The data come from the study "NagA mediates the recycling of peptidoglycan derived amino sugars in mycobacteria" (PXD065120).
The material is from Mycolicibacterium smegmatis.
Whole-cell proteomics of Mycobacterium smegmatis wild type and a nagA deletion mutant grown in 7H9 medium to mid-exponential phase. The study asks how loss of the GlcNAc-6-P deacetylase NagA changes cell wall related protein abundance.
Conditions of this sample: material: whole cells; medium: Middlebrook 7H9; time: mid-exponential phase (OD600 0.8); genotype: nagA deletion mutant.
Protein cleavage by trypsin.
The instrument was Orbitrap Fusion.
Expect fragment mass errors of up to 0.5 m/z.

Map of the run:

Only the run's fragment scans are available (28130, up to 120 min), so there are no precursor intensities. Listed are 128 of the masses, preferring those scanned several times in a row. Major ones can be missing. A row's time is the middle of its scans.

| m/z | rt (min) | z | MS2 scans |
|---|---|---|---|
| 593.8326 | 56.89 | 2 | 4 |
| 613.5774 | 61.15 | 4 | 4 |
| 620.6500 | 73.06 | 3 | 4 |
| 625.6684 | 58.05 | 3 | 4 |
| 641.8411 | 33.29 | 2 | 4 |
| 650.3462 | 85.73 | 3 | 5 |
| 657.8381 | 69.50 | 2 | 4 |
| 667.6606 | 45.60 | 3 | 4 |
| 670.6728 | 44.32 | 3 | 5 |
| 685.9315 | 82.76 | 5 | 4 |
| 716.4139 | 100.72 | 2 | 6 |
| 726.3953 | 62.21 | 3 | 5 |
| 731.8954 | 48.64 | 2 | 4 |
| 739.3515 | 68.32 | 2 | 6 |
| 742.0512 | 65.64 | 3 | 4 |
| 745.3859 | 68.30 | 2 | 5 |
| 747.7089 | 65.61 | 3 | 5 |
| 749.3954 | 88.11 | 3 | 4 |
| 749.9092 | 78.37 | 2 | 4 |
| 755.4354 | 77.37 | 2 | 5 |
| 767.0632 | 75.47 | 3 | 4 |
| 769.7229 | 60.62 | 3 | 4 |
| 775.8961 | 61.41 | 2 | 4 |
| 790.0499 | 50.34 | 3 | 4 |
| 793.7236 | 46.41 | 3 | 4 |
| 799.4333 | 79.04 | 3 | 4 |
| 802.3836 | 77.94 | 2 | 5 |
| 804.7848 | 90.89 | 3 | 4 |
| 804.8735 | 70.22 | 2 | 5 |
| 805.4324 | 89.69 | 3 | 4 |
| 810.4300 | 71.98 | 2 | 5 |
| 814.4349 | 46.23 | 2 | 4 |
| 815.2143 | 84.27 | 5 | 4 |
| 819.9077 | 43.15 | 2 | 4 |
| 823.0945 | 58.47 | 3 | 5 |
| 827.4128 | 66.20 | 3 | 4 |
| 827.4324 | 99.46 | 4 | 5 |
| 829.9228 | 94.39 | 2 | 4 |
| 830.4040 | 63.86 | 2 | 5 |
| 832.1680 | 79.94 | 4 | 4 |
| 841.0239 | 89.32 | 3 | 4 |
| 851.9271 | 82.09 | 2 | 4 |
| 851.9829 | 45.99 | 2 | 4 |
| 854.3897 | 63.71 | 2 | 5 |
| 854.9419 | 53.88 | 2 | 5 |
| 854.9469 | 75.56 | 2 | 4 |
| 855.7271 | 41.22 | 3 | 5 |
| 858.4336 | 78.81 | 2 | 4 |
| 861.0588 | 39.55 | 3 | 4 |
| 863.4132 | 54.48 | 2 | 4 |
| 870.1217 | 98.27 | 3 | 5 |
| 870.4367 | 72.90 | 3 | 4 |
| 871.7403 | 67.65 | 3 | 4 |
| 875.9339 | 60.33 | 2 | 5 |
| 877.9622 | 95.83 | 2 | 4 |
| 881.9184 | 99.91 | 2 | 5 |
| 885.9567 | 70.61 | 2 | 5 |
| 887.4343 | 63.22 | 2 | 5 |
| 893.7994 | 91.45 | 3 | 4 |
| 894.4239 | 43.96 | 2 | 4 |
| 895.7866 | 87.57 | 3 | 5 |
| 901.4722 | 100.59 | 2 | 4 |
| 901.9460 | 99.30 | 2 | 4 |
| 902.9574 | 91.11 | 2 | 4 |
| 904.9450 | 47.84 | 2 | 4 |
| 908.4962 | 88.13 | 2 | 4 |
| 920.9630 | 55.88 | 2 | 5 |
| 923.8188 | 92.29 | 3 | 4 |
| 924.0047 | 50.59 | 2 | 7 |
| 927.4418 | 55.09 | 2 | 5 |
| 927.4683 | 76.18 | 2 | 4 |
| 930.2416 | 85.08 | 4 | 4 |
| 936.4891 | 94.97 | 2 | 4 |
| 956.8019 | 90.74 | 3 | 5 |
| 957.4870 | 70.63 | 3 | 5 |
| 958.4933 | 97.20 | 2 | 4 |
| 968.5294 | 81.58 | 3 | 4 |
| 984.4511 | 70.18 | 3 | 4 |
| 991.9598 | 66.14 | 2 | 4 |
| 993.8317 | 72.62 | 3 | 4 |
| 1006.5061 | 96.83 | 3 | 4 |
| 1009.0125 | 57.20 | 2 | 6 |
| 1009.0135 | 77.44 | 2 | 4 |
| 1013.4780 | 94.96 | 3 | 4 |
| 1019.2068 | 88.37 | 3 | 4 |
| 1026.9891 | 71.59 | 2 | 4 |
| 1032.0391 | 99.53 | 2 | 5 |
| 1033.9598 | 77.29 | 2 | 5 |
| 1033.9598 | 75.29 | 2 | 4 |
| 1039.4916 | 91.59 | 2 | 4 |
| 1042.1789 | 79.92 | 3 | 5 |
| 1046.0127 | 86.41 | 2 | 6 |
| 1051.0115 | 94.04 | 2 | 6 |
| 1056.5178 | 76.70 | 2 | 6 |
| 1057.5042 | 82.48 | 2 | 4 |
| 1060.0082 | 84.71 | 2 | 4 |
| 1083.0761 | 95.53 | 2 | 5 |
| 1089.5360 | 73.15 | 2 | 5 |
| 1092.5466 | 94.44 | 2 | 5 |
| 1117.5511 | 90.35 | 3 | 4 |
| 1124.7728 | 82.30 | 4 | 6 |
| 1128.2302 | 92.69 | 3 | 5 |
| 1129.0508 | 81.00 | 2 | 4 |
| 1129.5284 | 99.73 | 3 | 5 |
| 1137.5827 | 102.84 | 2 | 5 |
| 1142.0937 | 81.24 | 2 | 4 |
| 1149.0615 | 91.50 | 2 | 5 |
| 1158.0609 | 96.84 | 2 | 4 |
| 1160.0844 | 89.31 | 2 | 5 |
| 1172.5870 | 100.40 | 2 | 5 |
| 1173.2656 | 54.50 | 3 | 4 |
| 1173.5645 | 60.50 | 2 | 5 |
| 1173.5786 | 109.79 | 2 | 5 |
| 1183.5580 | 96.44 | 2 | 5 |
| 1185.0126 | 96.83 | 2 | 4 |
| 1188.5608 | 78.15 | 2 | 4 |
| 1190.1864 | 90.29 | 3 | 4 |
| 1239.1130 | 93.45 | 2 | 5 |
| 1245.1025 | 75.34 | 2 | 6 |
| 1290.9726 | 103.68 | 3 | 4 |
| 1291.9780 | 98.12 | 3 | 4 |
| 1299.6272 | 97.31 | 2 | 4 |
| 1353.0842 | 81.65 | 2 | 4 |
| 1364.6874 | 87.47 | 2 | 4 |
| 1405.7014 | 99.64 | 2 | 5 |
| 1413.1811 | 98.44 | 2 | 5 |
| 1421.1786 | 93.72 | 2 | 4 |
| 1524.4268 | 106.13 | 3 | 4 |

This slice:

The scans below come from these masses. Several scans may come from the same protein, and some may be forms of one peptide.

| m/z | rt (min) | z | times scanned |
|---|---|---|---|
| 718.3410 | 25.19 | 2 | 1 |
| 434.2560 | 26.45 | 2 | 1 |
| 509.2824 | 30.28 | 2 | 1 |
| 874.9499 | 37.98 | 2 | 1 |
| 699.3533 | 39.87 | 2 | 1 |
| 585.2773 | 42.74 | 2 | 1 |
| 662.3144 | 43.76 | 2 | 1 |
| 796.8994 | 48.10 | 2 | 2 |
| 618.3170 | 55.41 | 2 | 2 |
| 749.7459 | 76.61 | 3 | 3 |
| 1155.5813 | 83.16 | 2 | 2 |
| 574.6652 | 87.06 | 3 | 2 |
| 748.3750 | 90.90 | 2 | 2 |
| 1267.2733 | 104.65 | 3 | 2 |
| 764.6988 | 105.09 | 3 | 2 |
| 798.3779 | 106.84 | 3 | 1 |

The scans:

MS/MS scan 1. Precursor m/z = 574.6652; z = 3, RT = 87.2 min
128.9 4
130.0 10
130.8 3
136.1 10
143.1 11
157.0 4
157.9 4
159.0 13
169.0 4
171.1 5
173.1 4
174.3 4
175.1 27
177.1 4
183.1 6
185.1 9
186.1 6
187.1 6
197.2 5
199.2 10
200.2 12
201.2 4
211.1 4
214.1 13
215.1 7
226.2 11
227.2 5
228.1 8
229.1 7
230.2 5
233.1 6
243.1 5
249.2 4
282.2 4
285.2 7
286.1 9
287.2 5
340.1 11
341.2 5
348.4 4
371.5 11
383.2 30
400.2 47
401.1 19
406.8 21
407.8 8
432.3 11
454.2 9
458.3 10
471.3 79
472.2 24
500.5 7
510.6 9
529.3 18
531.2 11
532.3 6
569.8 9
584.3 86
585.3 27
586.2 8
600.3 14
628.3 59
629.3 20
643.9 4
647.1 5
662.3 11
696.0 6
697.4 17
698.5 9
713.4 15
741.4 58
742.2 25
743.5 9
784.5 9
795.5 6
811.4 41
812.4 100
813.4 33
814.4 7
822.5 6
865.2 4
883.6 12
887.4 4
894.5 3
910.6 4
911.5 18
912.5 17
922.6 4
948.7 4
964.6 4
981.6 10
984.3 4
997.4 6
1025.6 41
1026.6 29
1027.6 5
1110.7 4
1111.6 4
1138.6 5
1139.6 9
Fragment assignments:
159.0 immonium W
175.1 y1
285.2 y2-H2O
286.1 y2-NH3
383.2 y3-NH3
400.2 y3
454.2 y4-NH3
458.3 b3
471.3 y4
472.2 y4 iso1
529.3 b4
569.8 b10^2+
584.3 y5
585.3 y5 iso1
600.3 a5
628.3 b5
629.3 b5 iso1
662.3 b12^2+
697.4 y6
698.5 y6 iso1
713.4 a6
741.4 b6
742.2 b6 iso1
811.4 y7
812.4 b7
813.4 b7 iso1
894.5 b8-NH3
910.6 y8
911.5 b8
981.6 y9
1025.6 b9
1026.6 b9 iso1
1138.6 b10
Assignment: RWDAVIAVNLLAPQR
Estimated confidence: almost certain
Source protein: 3-oxoacyl-acyl-carrier protein reductase FabG4 (fabG4, I7G1P3)

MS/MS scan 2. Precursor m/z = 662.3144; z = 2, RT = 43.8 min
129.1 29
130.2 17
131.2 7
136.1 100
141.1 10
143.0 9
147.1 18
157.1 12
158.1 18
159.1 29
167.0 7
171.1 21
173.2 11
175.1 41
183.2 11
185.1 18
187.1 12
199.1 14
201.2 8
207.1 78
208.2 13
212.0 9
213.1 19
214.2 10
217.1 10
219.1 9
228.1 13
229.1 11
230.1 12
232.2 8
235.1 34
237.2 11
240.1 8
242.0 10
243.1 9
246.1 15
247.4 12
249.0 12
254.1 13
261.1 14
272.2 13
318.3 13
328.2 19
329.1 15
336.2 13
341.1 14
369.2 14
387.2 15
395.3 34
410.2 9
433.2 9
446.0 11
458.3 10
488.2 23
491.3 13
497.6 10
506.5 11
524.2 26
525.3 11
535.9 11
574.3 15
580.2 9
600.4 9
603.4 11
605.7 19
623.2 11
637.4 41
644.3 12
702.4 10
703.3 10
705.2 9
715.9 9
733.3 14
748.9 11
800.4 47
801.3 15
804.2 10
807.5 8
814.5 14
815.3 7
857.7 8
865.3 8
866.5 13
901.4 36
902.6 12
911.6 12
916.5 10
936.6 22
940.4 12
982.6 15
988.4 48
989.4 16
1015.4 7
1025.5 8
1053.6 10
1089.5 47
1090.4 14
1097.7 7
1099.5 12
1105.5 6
Fragment assignments:
136.1 immonium Y
157.1 y1-H2O
158.1 y1-NH3
175.1 y1
207.1 a2
217.1 b2-H2O
235.1 b2
318.3 b3-H2O
336.2 b3
395.3 y3
524.2 y4 or b5
637.4 y5
800.4 y6
801.3 y6 iso1
901.4 y7
902.6 y7 iso1
988.4 y8
989.4 y8 iso1
1089.5 y9
1090.4 y9 iso1
Assignment: AYTSTYIEGYR
Estimated confidence: almost certain
Source protein: CalR9 protein (MSMEI_5112, I7GDS5)

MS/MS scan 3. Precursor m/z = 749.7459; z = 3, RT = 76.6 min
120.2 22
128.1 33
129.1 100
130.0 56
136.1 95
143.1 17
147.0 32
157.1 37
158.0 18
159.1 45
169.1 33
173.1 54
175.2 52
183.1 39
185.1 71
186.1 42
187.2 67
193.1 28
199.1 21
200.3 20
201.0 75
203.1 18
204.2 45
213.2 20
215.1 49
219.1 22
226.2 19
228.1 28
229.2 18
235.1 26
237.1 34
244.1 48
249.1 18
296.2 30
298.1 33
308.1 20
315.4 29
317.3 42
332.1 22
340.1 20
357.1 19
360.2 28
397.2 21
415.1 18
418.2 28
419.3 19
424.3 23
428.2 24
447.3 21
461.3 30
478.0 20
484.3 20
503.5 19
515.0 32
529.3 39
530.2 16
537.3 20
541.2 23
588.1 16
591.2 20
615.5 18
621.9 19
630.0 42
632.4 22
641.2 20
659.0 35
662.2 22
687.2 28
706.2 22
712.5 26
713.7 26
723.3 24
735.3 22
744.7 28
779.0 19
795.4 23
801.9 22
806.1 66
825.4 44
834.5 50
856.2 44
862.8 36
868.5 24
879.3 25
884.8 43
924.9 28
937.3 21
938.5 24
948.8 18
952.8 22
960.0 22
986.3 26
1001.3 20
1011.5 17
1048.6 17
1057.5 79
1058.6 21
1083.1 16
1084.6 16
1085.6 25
Fragment assignments:
129.1 y1-H2O
136.1 immonium Y
147.0 y1
173.1 a2
201.0 b2
204.2 y2
317.3 y3
397.2 b4-H2O
415.1 b4 or y12^3+
418.2 y4
529.3 y10^2+
621.9 y12^2+
632.4 y6
779.0 y15^2+
1057.5 y10
1058.6 y10 iso1
Assignment: VTLTYLDQAGKPQTVDVTLGK
Estimated confidence: almost certain
Source protein: Peptidase S1 and S6, chymotrypsin/Hap (MSMEG_5486, A0R3I6)

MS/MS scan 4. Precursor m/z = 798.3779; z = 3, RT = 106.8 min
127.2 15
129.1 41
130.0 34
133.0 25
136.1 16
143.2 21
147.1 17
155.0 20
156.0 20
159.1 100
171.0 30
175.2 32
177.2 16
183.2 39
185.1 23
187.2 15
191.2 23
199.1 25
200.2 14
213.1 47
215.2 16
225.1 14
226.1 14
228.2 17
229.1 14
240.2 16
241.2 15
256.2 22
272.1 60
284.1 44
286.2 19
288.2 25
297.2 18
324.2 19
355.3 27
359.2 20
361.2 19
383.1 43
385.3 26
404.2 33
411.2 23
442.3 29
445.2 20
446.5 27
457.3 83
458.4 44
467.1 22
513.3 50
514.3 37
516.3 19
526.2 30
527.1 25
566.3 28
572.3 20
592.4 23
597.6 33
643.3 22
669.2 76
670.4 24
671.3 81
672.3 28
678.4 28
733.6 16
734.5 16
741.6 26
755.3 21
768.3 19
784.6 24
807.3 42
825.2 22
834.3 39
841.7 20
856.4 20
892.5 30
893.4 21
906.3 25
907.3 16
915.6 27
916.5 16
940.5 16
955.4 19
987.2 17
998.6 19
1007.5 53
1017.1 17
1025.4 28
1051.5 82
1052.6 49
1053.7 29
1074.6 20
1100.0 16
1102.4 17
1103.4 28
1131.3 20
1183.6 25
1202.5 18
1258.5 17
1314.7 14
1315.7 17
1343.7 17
Fragment assignments:
129.1 a1
159.1 immonium W
213.1 y2
272.1 b2
457.3 y4
513.3 b10^2+
572.3 y5 or b5
669.2 y6
670.4 y6 iso1
671.3 b6
672.3 b6 iso1
768.3 y7 or b7
1051.5 y10
1052.6 y10 iso1
Assignment: RN[Deamidated]GWGVPGLSWMPGEVPDPFGH
Estimated confidence: highly likely
Source protein: Peptide deformylase (def, A0QQP8)

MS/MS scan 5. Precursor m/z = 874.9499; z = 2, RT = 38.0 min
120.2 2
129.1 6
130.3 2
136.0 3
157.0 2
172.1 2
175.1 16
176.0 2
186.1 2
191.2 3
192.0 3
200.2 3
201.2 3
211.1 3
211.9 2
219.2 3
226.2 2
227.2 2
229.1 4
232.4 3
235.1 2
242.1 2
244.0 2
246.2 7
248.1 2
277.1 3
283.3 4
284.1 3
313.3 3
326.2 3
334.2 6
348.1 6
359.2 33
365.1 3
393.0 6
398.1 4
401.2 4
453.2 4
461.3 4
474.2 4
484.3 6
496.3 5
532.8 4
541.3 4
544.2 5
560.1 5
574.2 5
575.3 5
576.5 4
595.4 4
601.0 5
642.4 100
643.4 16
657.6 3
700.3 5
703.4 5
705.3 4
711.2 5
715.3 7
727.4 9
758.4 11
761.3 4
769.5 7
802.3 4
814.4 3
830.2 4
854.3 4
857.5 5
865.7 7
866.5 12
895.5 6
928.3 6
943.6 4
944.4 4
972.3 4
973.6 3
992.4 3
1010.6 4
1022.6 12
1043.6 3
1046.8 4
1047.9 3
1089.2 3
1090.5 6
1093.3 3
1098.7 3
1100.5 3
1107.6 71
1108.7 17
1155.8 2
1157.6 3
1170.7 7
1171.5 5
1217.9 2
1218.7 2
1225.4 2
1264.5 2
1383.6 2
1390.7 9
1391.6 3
Fragment assignments:
129.1 a1
175.1 y1
246.2 y2
359.2 y3
484.3 b4
642.4 y6
643.4 y6 iso1
727.4 b6
895.5 b8
1022.6 y10
1090.5 b10-NH3
1107.6 b10
1108.7 b10 iso1
1390.7 b13
1391.6 b13 iso1
Assignment: RVVENEPAPDPADLAR
Estimated confidence: almost certain
Source protein: CalR9 protein (MSMEI_5112, I7GDS5)

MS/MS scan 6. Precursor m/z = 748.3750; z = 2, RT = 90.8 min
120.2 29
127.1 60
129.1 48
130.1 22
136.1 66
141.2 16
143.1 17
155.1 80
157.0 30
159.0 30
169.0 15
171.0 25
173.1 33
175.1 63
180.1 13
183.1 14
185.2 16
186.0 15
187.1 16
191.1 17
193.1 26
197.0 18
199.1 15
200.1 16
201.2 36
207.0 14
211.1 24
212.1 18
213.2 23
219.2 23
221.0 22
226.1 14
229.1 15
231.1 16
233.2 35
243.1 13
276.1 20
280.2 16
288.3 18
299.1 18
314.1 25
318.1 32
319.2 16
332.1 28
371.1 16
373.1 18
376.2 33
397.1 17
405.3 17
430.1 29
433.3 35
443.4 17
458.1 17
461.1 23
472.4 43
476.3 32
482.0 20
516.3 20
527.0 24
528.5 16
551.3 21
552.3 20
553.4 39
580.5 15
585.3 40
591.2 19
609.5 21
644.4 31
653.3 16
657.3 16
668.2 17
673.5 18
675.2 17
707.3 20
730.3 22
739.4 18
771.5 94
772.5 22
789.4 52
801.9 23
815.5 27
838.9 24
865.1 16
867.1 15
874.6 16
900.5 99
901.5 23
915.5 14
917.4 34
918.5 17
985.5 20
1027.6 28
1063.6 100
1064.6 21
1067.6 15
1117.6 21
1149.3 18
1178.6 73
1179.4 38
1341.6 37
Fragment assignments:
127.1 a2
136.1 immonium Y
155.1 b2
157.0 y1-H2O
175.1 y1
288.3 y2
318.1 b3
405.3 a4
433.3 b4
472.4 y4
585.3 y5
707.3 b6-H2O
739.4 precursor-H2O^2+
771.5 y7
772.5 y7 iso1
900.5 y8
901.5 y8 iso1
1063.6 y9
1064.6 y9 iso1
1178.6 y10
1179.4 y10 iso1
1341.6 y11
Assignment: GPYDYEGELALLR
Estimated confidence: almost certain
Source protein: Precorrin-6x reductase (cobK, A0QZ29)

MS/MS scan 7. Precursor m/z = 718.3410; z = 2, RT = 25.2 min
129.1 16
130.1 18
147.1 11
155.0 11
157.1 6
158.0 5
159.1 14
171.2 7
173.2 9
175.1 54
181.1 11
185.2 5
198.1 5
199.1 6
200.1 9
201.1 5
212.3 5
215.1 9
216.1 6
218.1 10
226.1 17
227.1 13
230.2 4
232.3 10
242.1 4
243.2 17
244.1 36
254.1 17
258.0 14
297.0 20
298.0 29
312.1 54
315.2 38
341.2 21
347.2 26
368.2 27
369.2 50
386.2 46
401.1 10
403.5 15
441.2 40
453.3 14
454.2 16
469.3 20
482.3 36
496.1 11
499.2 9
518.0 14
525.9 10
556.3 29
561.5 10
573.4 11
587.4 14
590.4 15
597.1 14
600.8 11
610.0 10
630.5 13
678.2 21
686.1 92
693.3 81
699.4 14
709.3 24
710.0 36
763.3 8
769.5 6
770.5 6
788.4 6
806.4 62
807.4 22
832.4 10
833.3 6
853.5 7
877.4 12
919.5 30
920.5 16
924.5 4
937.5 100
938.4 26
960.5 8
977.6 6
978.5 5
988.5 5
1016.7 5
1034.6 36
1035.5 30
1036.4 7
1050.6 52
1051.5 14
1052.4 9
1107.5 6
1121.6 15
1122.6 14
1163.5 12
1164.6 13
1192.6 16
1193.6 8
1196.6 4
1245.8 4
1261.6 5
Fragment assignments:
157.1 y1-H2O
175.1 y1
226.1 b2-H2O
244.1 b2
298.0 b3-NH3
312.1 y2
315.2 b3
368.2 b4-H2O
369.2 b4-NH3
386.2 b4
441.2 y3
469.3 y7^2+
482.3 b5-NH3
499.2 b5
525.9 y8^2+
556.3 y4
561.5 y9^2+
597.1 y10^2+
693.3 y5
709.3 precursor-H2O^2+
788.4 y6-H2O
806.4 y6
807.4 y6 iso1
937.5 y7
938.4 y7 iso1
977.6 b9-H2O
1050.6 y8
1051.5 y8 iso1
1107.5 b10-NH3
1121.6 y9
1192.6 y10
1193.6 y10 iso1
1261.6 b11
Assignment: QDAAIMLHDEHR
Estimated confidence: almost certain
Source protein: CalR9 protein (MSMEI_5112, I7GDS5)

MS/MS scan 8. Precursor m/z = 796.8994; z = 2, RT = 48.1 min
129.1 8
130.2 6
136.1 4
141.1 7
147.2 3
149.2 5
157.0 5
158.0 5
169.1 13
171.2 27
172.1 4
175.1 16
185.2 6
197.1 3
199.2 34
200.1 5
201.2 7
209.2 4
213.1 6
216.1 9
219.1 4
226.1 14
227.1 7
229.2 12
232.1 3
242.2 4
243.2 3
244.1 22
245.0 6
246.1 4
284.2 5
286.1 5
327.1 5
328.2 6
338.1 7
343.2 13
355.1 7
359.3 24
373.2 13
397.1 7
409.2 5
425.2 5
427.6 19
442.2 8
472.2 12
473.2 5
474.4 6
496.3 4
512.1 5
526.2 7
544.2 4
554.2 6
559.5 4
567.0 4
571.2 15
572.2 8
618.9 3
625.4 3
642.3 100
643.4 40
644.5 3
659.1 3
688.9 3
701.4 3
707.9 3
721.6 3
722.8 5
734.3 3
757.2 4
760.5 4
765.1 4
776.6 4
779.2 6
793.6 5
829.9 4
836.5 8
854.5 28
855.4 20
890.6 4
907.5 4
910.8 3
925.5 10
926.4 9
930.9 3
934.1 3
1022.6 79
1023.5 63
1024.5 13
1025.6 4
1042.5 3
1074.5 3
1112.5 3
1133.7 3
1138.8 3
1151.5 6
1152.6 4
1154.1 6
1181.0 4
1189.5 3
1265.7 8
Compared with scan 5, the neutral mass is about 156.10 Da lighter. Shared peaks include scan 5's y1, y3, y6 and y10. Shifted by that mass: that scan's b4 to 328.2 (b3 here), b6 to 571.2 (b5 here).
Fragment assignments:
171.2 a2
175.1 y1
199.2 b2
229.2 y2-NH3
328.2 b3
359.3 y3
425.2 b4-NH3
442.2 b4
474.4 y4
554.2 b5-NH3
571.2 b5
625.4 y6-NH3
642.3 y6
643.4 y6 iso1
854.5 y8
855.4 y8 iso1
907.5 y9-H2O
925.5 y9
1022.6 y10
1023.5 y10 iso1
1151.5 y11
1152.6 y11 iso1
1265.7 y12
Assignment: VVENEPAPDPADLAR
Estimated confidence: almost certain
Source protein: CalR9 protein (MSMEI_5112, I7GDS5)

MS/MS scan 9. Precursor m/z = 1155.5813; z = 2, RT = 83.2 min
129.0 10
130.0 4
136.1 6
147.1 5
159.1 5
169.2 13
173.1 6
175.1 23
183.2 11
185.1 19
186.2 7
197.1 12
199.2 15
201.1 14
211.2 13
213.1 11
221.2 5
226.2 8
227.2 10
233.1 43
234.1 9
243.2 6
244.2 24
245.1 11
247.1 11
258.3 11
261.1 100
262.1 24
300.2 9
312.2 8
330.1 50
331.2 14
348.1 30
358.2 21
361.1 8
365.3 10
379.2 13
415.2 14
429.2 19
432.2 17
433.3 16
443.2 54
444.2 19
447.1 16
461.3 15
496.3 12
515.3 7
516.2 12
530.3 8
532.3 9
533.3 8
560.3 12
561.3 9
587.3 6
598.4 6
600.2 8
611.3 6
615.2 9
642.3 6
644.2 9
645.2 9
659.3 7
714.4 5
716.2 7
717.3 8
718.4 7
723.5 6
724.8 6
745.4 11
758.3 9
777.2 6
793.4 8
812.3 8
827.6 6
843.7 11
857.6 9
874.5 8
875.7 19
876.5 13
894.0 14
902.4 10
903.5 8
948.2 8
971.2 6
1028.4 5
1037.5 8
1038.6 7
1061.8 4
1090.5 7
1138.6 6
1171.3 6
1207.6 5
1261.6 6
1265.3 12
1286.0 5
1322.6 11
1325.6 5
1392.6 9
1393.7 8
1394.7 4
Fragment assignments:
136.1 immonium Y
159.1 immonium W
175.1 y1
233.1 a2
243.2 b2-H2O
261.1 b2
330.1 b3-H2O
348.1 b3
532.3 b5
1322.6 b11
1392.6 b12-NH3
1393.7 b12-NH3 iso1
Assignment: FLSSPLWRAYTSTYIEGYR
Estimated confidence: highly likely
Source protein: CalR9 protein (MSMEI_5112, I7GDS5)

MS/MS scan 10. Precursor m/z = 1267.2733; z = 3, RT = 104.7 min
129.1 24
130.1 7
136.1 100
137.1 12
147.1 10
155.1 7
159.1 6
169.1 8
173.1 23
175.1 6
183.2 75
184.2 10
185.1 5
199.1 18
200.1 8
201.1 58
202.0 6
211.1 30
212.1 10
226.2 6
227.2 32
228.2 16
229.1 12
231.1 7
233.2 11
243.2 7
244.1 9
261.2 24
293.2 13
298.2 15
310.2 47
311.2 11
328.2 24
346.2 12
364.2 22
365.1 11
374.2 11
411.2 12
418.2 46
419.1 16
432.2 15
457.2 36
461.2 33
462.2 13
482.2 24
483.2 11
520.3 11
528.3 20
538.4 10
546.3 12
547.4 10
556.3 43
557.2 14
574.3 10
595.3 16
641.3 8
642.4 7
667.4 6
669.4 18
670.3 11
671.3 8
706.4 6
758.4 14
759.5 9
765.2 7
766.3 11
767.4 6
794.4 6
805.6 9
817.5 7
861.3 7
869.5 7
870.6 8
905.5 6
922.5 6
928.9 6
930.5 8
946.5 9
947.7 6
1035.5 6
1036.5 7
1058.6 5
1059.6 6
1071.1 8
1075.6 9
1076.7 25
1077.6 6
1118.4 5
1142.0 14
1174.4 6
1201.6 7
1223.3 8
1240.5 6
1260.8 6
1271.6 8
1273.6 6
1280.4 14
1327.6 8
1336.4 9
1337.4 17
Fragment assignments:
129.1 y1-H2O
136.1 immonium Y
147.1 y1
159.1 immonium W
173.1 a2
201.1 b2
293.2 y2-NH3
298.2 y5^2+
310.2 y2
346.2 b3-H2O
364.2 b3
461.2 b4
462.2 b4 iso1
482.2 y4
483.2 y4 iso1
546.3 a5
556.3 b5-H2O
557.2 b5-H2O iso1
574.3 b5
595.3 y5
758.4 y6
759.5 y6 iso1
805.6 y13^2+
869.5 y14^2+
1035.5 y8
1076.7 y18^2+
1336.4 y22^2+
Assignment: AEYPLPETEVINYEVVTDKPWSGFNYYLGDYK
Estimated confidence: highly likely
Source protein: CalR9 protein (MSMEI_5112, I7GDS5)

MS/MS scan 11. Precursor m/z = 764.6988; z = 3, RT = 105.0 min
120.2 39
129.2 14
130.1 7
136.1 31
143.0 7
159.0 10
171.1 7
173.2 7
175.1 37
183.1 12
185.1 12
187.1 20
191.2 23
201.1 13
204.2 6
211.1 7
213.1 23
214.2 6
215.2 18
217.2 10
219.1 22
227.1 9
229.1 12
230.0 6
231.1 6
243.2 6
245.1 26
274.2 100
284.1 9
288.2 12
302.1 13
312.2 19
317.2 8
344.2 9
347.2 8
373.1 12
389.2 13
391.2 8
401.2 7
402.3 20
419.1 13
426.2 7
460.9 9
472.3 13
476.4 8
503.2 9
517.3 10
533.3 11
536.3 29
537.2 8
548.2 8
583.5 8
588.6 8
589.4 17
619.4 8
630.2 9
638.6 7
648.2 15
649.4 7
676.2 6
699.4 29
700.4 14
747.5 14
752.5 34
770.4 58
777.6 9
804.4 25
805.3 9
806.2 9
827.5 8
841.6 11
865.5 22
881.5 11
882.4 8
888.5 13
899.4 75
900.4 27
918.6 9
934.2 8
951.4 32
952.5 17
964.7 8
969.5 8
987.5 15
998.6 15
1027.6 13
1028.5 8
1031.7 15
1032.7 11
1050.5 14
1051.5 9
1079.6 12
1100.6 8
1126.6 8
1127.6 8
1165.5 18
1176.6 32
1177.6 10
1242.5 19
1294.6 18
Fragment assignments:
120.2 immonium F
136.1 immonium Y
175.1 y1
274.2 y2
347.2 b3
389.2 y3
476.4 b9^2+
533.3 b5
536.3 y4
537.2 y4 iso1
583.5 b11^2+
648.2 b6 or b12^2+
699.4 y5
700.4 y5 iso1
747.5 b7
770.4 y6
804.4 b8
805.3 b8 iso1
899.4 y7
900.4 y7 iso1
951.4 b9
998.6 y8
1050.5 b10
1051.5 b10 iso1
1127.6 y9
1165.5 b11
1242.5 y10
1294.6 b12
Assignment: KFAGEDVGFVDEVEAYFDVR
Estimated confidence: almost certain
Source protein: CalR9 protein (MSMEI_5112, I7GDS5)

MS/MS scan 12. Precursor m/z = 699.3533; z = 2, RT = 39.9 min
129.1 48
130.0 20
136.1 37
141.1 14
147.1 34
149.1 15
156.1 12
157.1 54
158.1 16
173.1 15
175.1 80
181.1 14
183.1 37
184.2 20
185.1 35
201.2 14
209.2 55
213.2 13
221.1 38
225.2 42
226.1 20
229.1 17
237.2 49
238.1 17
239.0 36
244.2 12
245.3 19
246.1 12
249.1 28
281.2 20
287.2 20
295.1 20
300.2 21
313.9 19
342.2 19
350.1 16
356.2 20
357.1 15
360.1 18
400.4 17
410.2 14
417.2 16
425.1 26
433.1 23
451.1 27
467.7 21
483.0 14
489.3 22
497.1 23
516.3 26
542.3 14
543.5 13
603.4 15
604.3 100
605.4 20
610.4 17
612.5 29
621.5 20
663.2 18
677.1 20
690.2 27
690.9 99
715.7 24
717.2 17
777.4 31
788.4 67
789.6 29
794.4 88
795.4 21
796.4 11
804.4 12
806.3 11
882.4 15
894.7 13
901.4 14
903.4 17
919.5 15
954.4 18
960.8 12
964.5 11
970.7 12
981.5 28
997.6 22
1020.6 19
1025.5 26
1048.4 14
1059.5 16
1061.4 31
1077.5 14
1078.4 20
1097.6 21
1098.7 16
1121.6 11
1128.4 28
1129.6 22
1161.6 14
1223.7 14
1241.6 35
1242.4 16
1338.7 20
Fragment assignments:
129.1 a1
136.1 immonium Y
157.1 y1-H2O
175.1 y1
356.2 y3-NH3
417.2 b3
516.3 b4
604.3 y5
605.4 y5 iso1
621.5 y10^2+
777.4 b6-NH3
794.4 b6
795.4 b6 iso1
882.4 y7
954.4 b7
981.5 y8
1025.5 b8
1128.4 y9
1129.6 y9 iso1
1223.7 b10
1241.6 y10
1242.4 y10 iso1
Assignment: RLFVYDC[Carbamidomethyl]APTR
Estimated confidence: almost certain
Source protein: Peptide deformylase (def, A0QQP8)

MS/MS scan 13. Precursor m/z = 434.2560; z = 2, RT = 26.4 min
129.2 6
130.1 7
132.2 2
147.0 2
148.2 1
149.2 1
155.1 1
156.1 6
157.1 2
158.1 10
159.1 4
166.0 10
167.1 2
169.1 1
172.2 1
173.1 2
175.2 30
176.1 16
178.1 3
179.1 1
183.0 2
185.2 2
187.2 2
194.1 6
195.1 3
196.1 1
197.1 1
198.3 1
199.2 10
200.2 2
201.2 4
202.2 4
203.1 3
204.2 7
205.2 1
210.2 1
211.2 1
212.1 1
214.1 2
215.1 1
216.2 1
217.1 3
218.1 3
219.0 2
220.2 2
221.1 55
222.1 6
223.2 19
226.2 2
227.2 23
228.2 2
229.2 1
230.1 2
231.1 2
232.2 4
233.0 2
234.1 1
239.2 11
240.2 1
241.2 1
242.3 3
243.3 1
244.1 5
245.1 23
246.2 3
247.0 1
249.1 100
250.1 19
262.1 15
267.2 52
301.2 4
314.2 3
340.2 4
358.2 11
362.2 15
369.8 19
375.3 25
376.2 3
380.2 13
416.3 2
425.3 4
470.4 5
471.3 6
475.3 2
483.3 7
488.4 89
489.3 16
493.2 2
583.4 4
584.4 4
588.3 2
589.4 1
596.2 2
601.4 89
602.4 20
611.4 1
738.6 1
Fragment assignments:
158.1 y1-NH3
175.2 y1
239.2 a2
244.1 y2-H2O
245.1 y2-NH3 or y4^2+
249.1 b2-H2O
262.1 y2
267.2 b2
358.2 y3-NH3
362.2 b3-H2O
375.3 y3
376.2 y3 iso1
380.2 b3
425.3 precursor-H2O^2+
470.4 y4-H2O
471.3 y4-NH3
475.3 b4-H2O
488.4 y4
489.3 y4 iso1
583.4 y5-H2O
601.4 y5
602.4 y5 iso1
Assignment: HELLLSR
Estimated confidence: about even
Lower-ranked matches: EHLLLSR, about even
Source protein: Precorrin-6x reductase (cobK, A0QZ29), if the peptide is right

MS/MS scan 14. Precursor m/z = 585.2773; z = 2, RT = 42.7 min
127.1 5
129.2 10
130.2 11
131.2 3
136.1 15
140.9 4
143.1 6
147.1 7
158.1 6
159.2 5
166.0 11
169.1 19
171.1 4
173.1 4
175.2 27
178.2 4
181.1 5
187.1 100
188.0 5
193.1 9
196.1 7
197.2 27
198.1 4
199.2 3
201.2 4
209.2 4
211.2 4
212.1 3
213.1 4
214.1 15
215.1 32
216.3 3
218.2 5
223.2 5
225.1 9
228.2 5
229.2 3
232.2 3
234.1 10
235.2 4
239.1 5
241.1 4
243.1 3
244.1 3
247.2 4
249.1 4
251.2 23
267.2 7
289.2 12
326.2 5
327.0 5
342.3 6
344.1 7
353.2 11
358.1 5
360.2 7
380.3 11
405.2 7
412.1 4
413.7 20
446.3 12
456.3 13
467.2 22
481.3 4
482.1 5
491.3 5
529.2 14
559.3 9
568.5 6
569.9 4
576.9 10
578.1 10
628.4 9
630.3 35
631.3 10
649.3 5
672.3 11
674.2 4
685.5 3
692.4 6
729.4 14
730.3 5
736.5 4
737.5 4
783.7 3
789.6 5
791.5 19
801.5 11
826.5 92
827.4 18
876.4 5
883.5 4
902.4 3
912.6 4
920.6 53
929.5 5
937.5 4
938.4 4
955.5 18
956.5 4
Fragment assignments:
136.1 immonium Y
158.1 y1-NH3
175.2 y1
187.1 a2
197.2 b2-H2O
215.1 b2
326.2 b3-H2O
344.1 b3
413.7 y6^2+
467.2 y3
630.3 y4
631.3 y4 iso1
729.4 y5
730.3 y5 iso1
826.5 y6
827.4 y6 iso1
937.5 y7-H2O
955.5 y7
956.5 y7 iso1
Assignment: DVEPVYYER
Estimated confidence: almost certain
Source protein: Secreted protein (MSMEG_3494, A0QY10)

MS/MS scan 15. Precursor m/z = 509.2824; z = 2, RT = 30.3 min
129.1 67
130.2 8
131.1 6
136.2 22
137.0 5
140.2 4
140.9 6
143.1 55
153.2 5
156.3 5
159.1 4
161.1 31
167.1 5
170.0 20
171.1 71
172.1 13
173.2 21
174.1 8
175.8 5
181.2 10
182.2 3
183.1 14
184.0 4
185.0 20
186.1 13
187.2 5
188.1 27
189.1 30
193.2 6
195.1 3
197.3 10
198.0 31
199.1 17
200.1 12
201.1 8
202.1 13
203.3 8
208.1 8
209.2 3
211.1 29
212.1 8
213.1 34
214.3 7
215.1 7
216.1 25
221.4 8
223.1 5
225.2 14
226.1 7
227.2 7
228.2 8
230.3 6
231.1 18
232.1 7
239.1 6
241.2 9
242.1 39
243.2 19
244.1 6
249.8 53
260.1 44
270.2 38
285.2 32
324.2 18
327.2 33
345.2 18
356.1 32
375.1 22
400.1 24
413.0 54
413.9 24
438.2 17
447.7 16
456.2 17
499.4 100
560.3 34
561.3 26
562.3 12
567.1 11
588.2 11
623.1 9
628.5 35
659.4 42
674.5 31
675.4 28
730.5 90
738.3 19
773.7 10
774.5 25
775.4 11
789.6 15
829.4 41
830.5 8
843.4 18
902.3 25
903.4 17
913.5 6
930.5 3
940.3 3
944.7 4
Fragment assignments:
129.1 y1-H2O
161.1 a2
171.1 b2-H2O
189.1 b2
242.1 y2-H2O
260.1 a3 or y2
270.2 b3-H2O
375.1 y3
560.3 y5
659.4 y6
730.5 y7
829.4 y8
830.5 y8 iso1
843.4 a9
913.5 y9-NH3
930.5 y9
Assignment: STVAVNADLK
Estimated confidence: almost certain
Source protein: CalR9 protein (MSMEI_5112, I7GDS5)

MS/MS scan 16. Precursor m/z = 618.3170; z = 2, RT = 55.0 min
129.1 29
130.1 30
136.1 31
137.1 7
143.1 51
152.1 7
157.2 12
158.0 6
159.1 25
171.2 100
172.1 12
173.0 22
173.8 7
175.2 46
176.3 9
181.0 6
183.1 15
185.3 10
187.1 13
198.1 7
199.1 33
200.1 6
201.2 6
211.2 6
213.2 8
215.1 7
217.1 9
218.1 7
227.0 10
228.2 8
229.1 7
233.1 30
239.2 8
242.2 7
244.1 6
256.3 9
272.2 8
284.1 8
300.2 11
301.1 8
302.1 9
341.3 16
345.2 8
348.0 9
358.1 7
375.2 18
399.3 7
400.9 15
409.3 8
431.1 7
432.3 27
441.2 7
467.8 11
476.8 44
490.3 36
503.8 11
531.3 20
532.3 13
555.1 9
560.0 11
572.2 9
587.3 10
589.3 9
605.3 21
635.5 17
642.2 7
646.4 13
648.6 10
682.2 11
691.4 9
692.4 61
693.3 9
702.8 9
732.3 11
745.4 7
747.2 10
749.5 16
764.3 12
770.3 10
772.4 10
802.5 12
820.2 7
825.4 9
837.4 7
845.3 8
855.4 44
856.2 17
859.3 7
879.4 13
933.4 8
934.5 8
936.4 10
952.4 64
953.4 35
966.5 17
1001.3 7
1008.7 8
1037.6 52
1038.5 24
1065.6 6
Fragment assignments:
143.1 a2
157.2 y1-H2O
171.2 b2
175.2 y1
375.2 b4
432.3 b5
747.2 y6
1008.7 y9
1065.6 y10
Assignment: IGGFGGVEGMRR
Estimated confidence: less likely
Source protein: Precorrin-6x reductase (cobK, A0QZ29), if the peptide is right

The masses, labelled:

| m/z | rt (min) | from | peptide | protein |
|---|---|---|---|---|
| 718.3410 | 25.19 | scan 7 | QDAAIMLHDEHR | CalR9 protein (I7GDS5) |
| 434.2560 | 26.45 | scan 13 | HELLLSR (uncertain) | cobK, if the peptide is right |
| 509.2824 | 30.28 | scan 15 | STVAVNADLK | CalR9 protein (I7GDS5) |
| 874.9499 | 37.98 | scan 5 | RVVENEPAPDPADLAR | CalR9 protein (I7GDS5) |
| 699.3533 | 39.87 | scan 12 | RLFVYDC[Carbamidomethyl]APTR | def |
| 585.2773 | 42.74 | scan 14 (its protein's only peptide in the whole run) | DVEPVYYER | Secreted protein (A0QY10) (rests on one peptide) |
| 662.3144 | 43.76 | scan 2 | AYTSTYIEGYR | CalR9 protein (I7GDS5) |
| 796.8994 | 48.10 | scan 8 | VVENEPAPDPADLAR | CalR9 protein (I7GDS5) |
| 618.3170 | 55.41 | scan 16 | IGGFGGVEGMRR (only a guess) | cobK, if the peptide is right |
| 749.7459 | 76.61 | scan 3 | VTLTYLDQAGKPQTVDVTLGK | Peptidase S1 and S6, chymotrypsin/Hap (A0R3I6) |
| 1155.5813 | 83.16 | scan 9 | FLSSPLWRAYTSTYIEGYR | CalR9 protein (I7GDS5) |
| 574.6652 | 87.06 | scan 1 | RWDAVIAVNLLAPQR | fabG4 |
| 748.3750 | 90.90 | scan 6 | GPYDYEGELALLR | cobK |
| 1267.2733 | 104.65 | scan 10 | AEYPLPETEVINYEVVTDKPWSGFNYYLGDYK | CalR9 protein (I7GDS5) |
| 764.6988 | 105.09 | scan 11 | KFAGEDVGFVDEVEAYFDVR | CalR9 protein (I7GDS5) |
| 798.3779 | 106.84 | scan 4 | RN[Deamidated]GWGVPGLSWMPGEVPDPFGH | def |

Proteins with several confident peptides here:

- Scans 2, 5, 7, 8, 9, 10, 11 and 15: 8 peptides of CalR9 protein (MSMEI_5112, I7GDS5). These scans cover residues 127-142, 176-195, 256-297, 399-410 and 436-454 of its 496 residues.
- Scans 4 and 12: 2 peptides of Peptide deformylase (def, A0QQP8). These scans cover residues 62-72 and 176-197 of its 197 residues.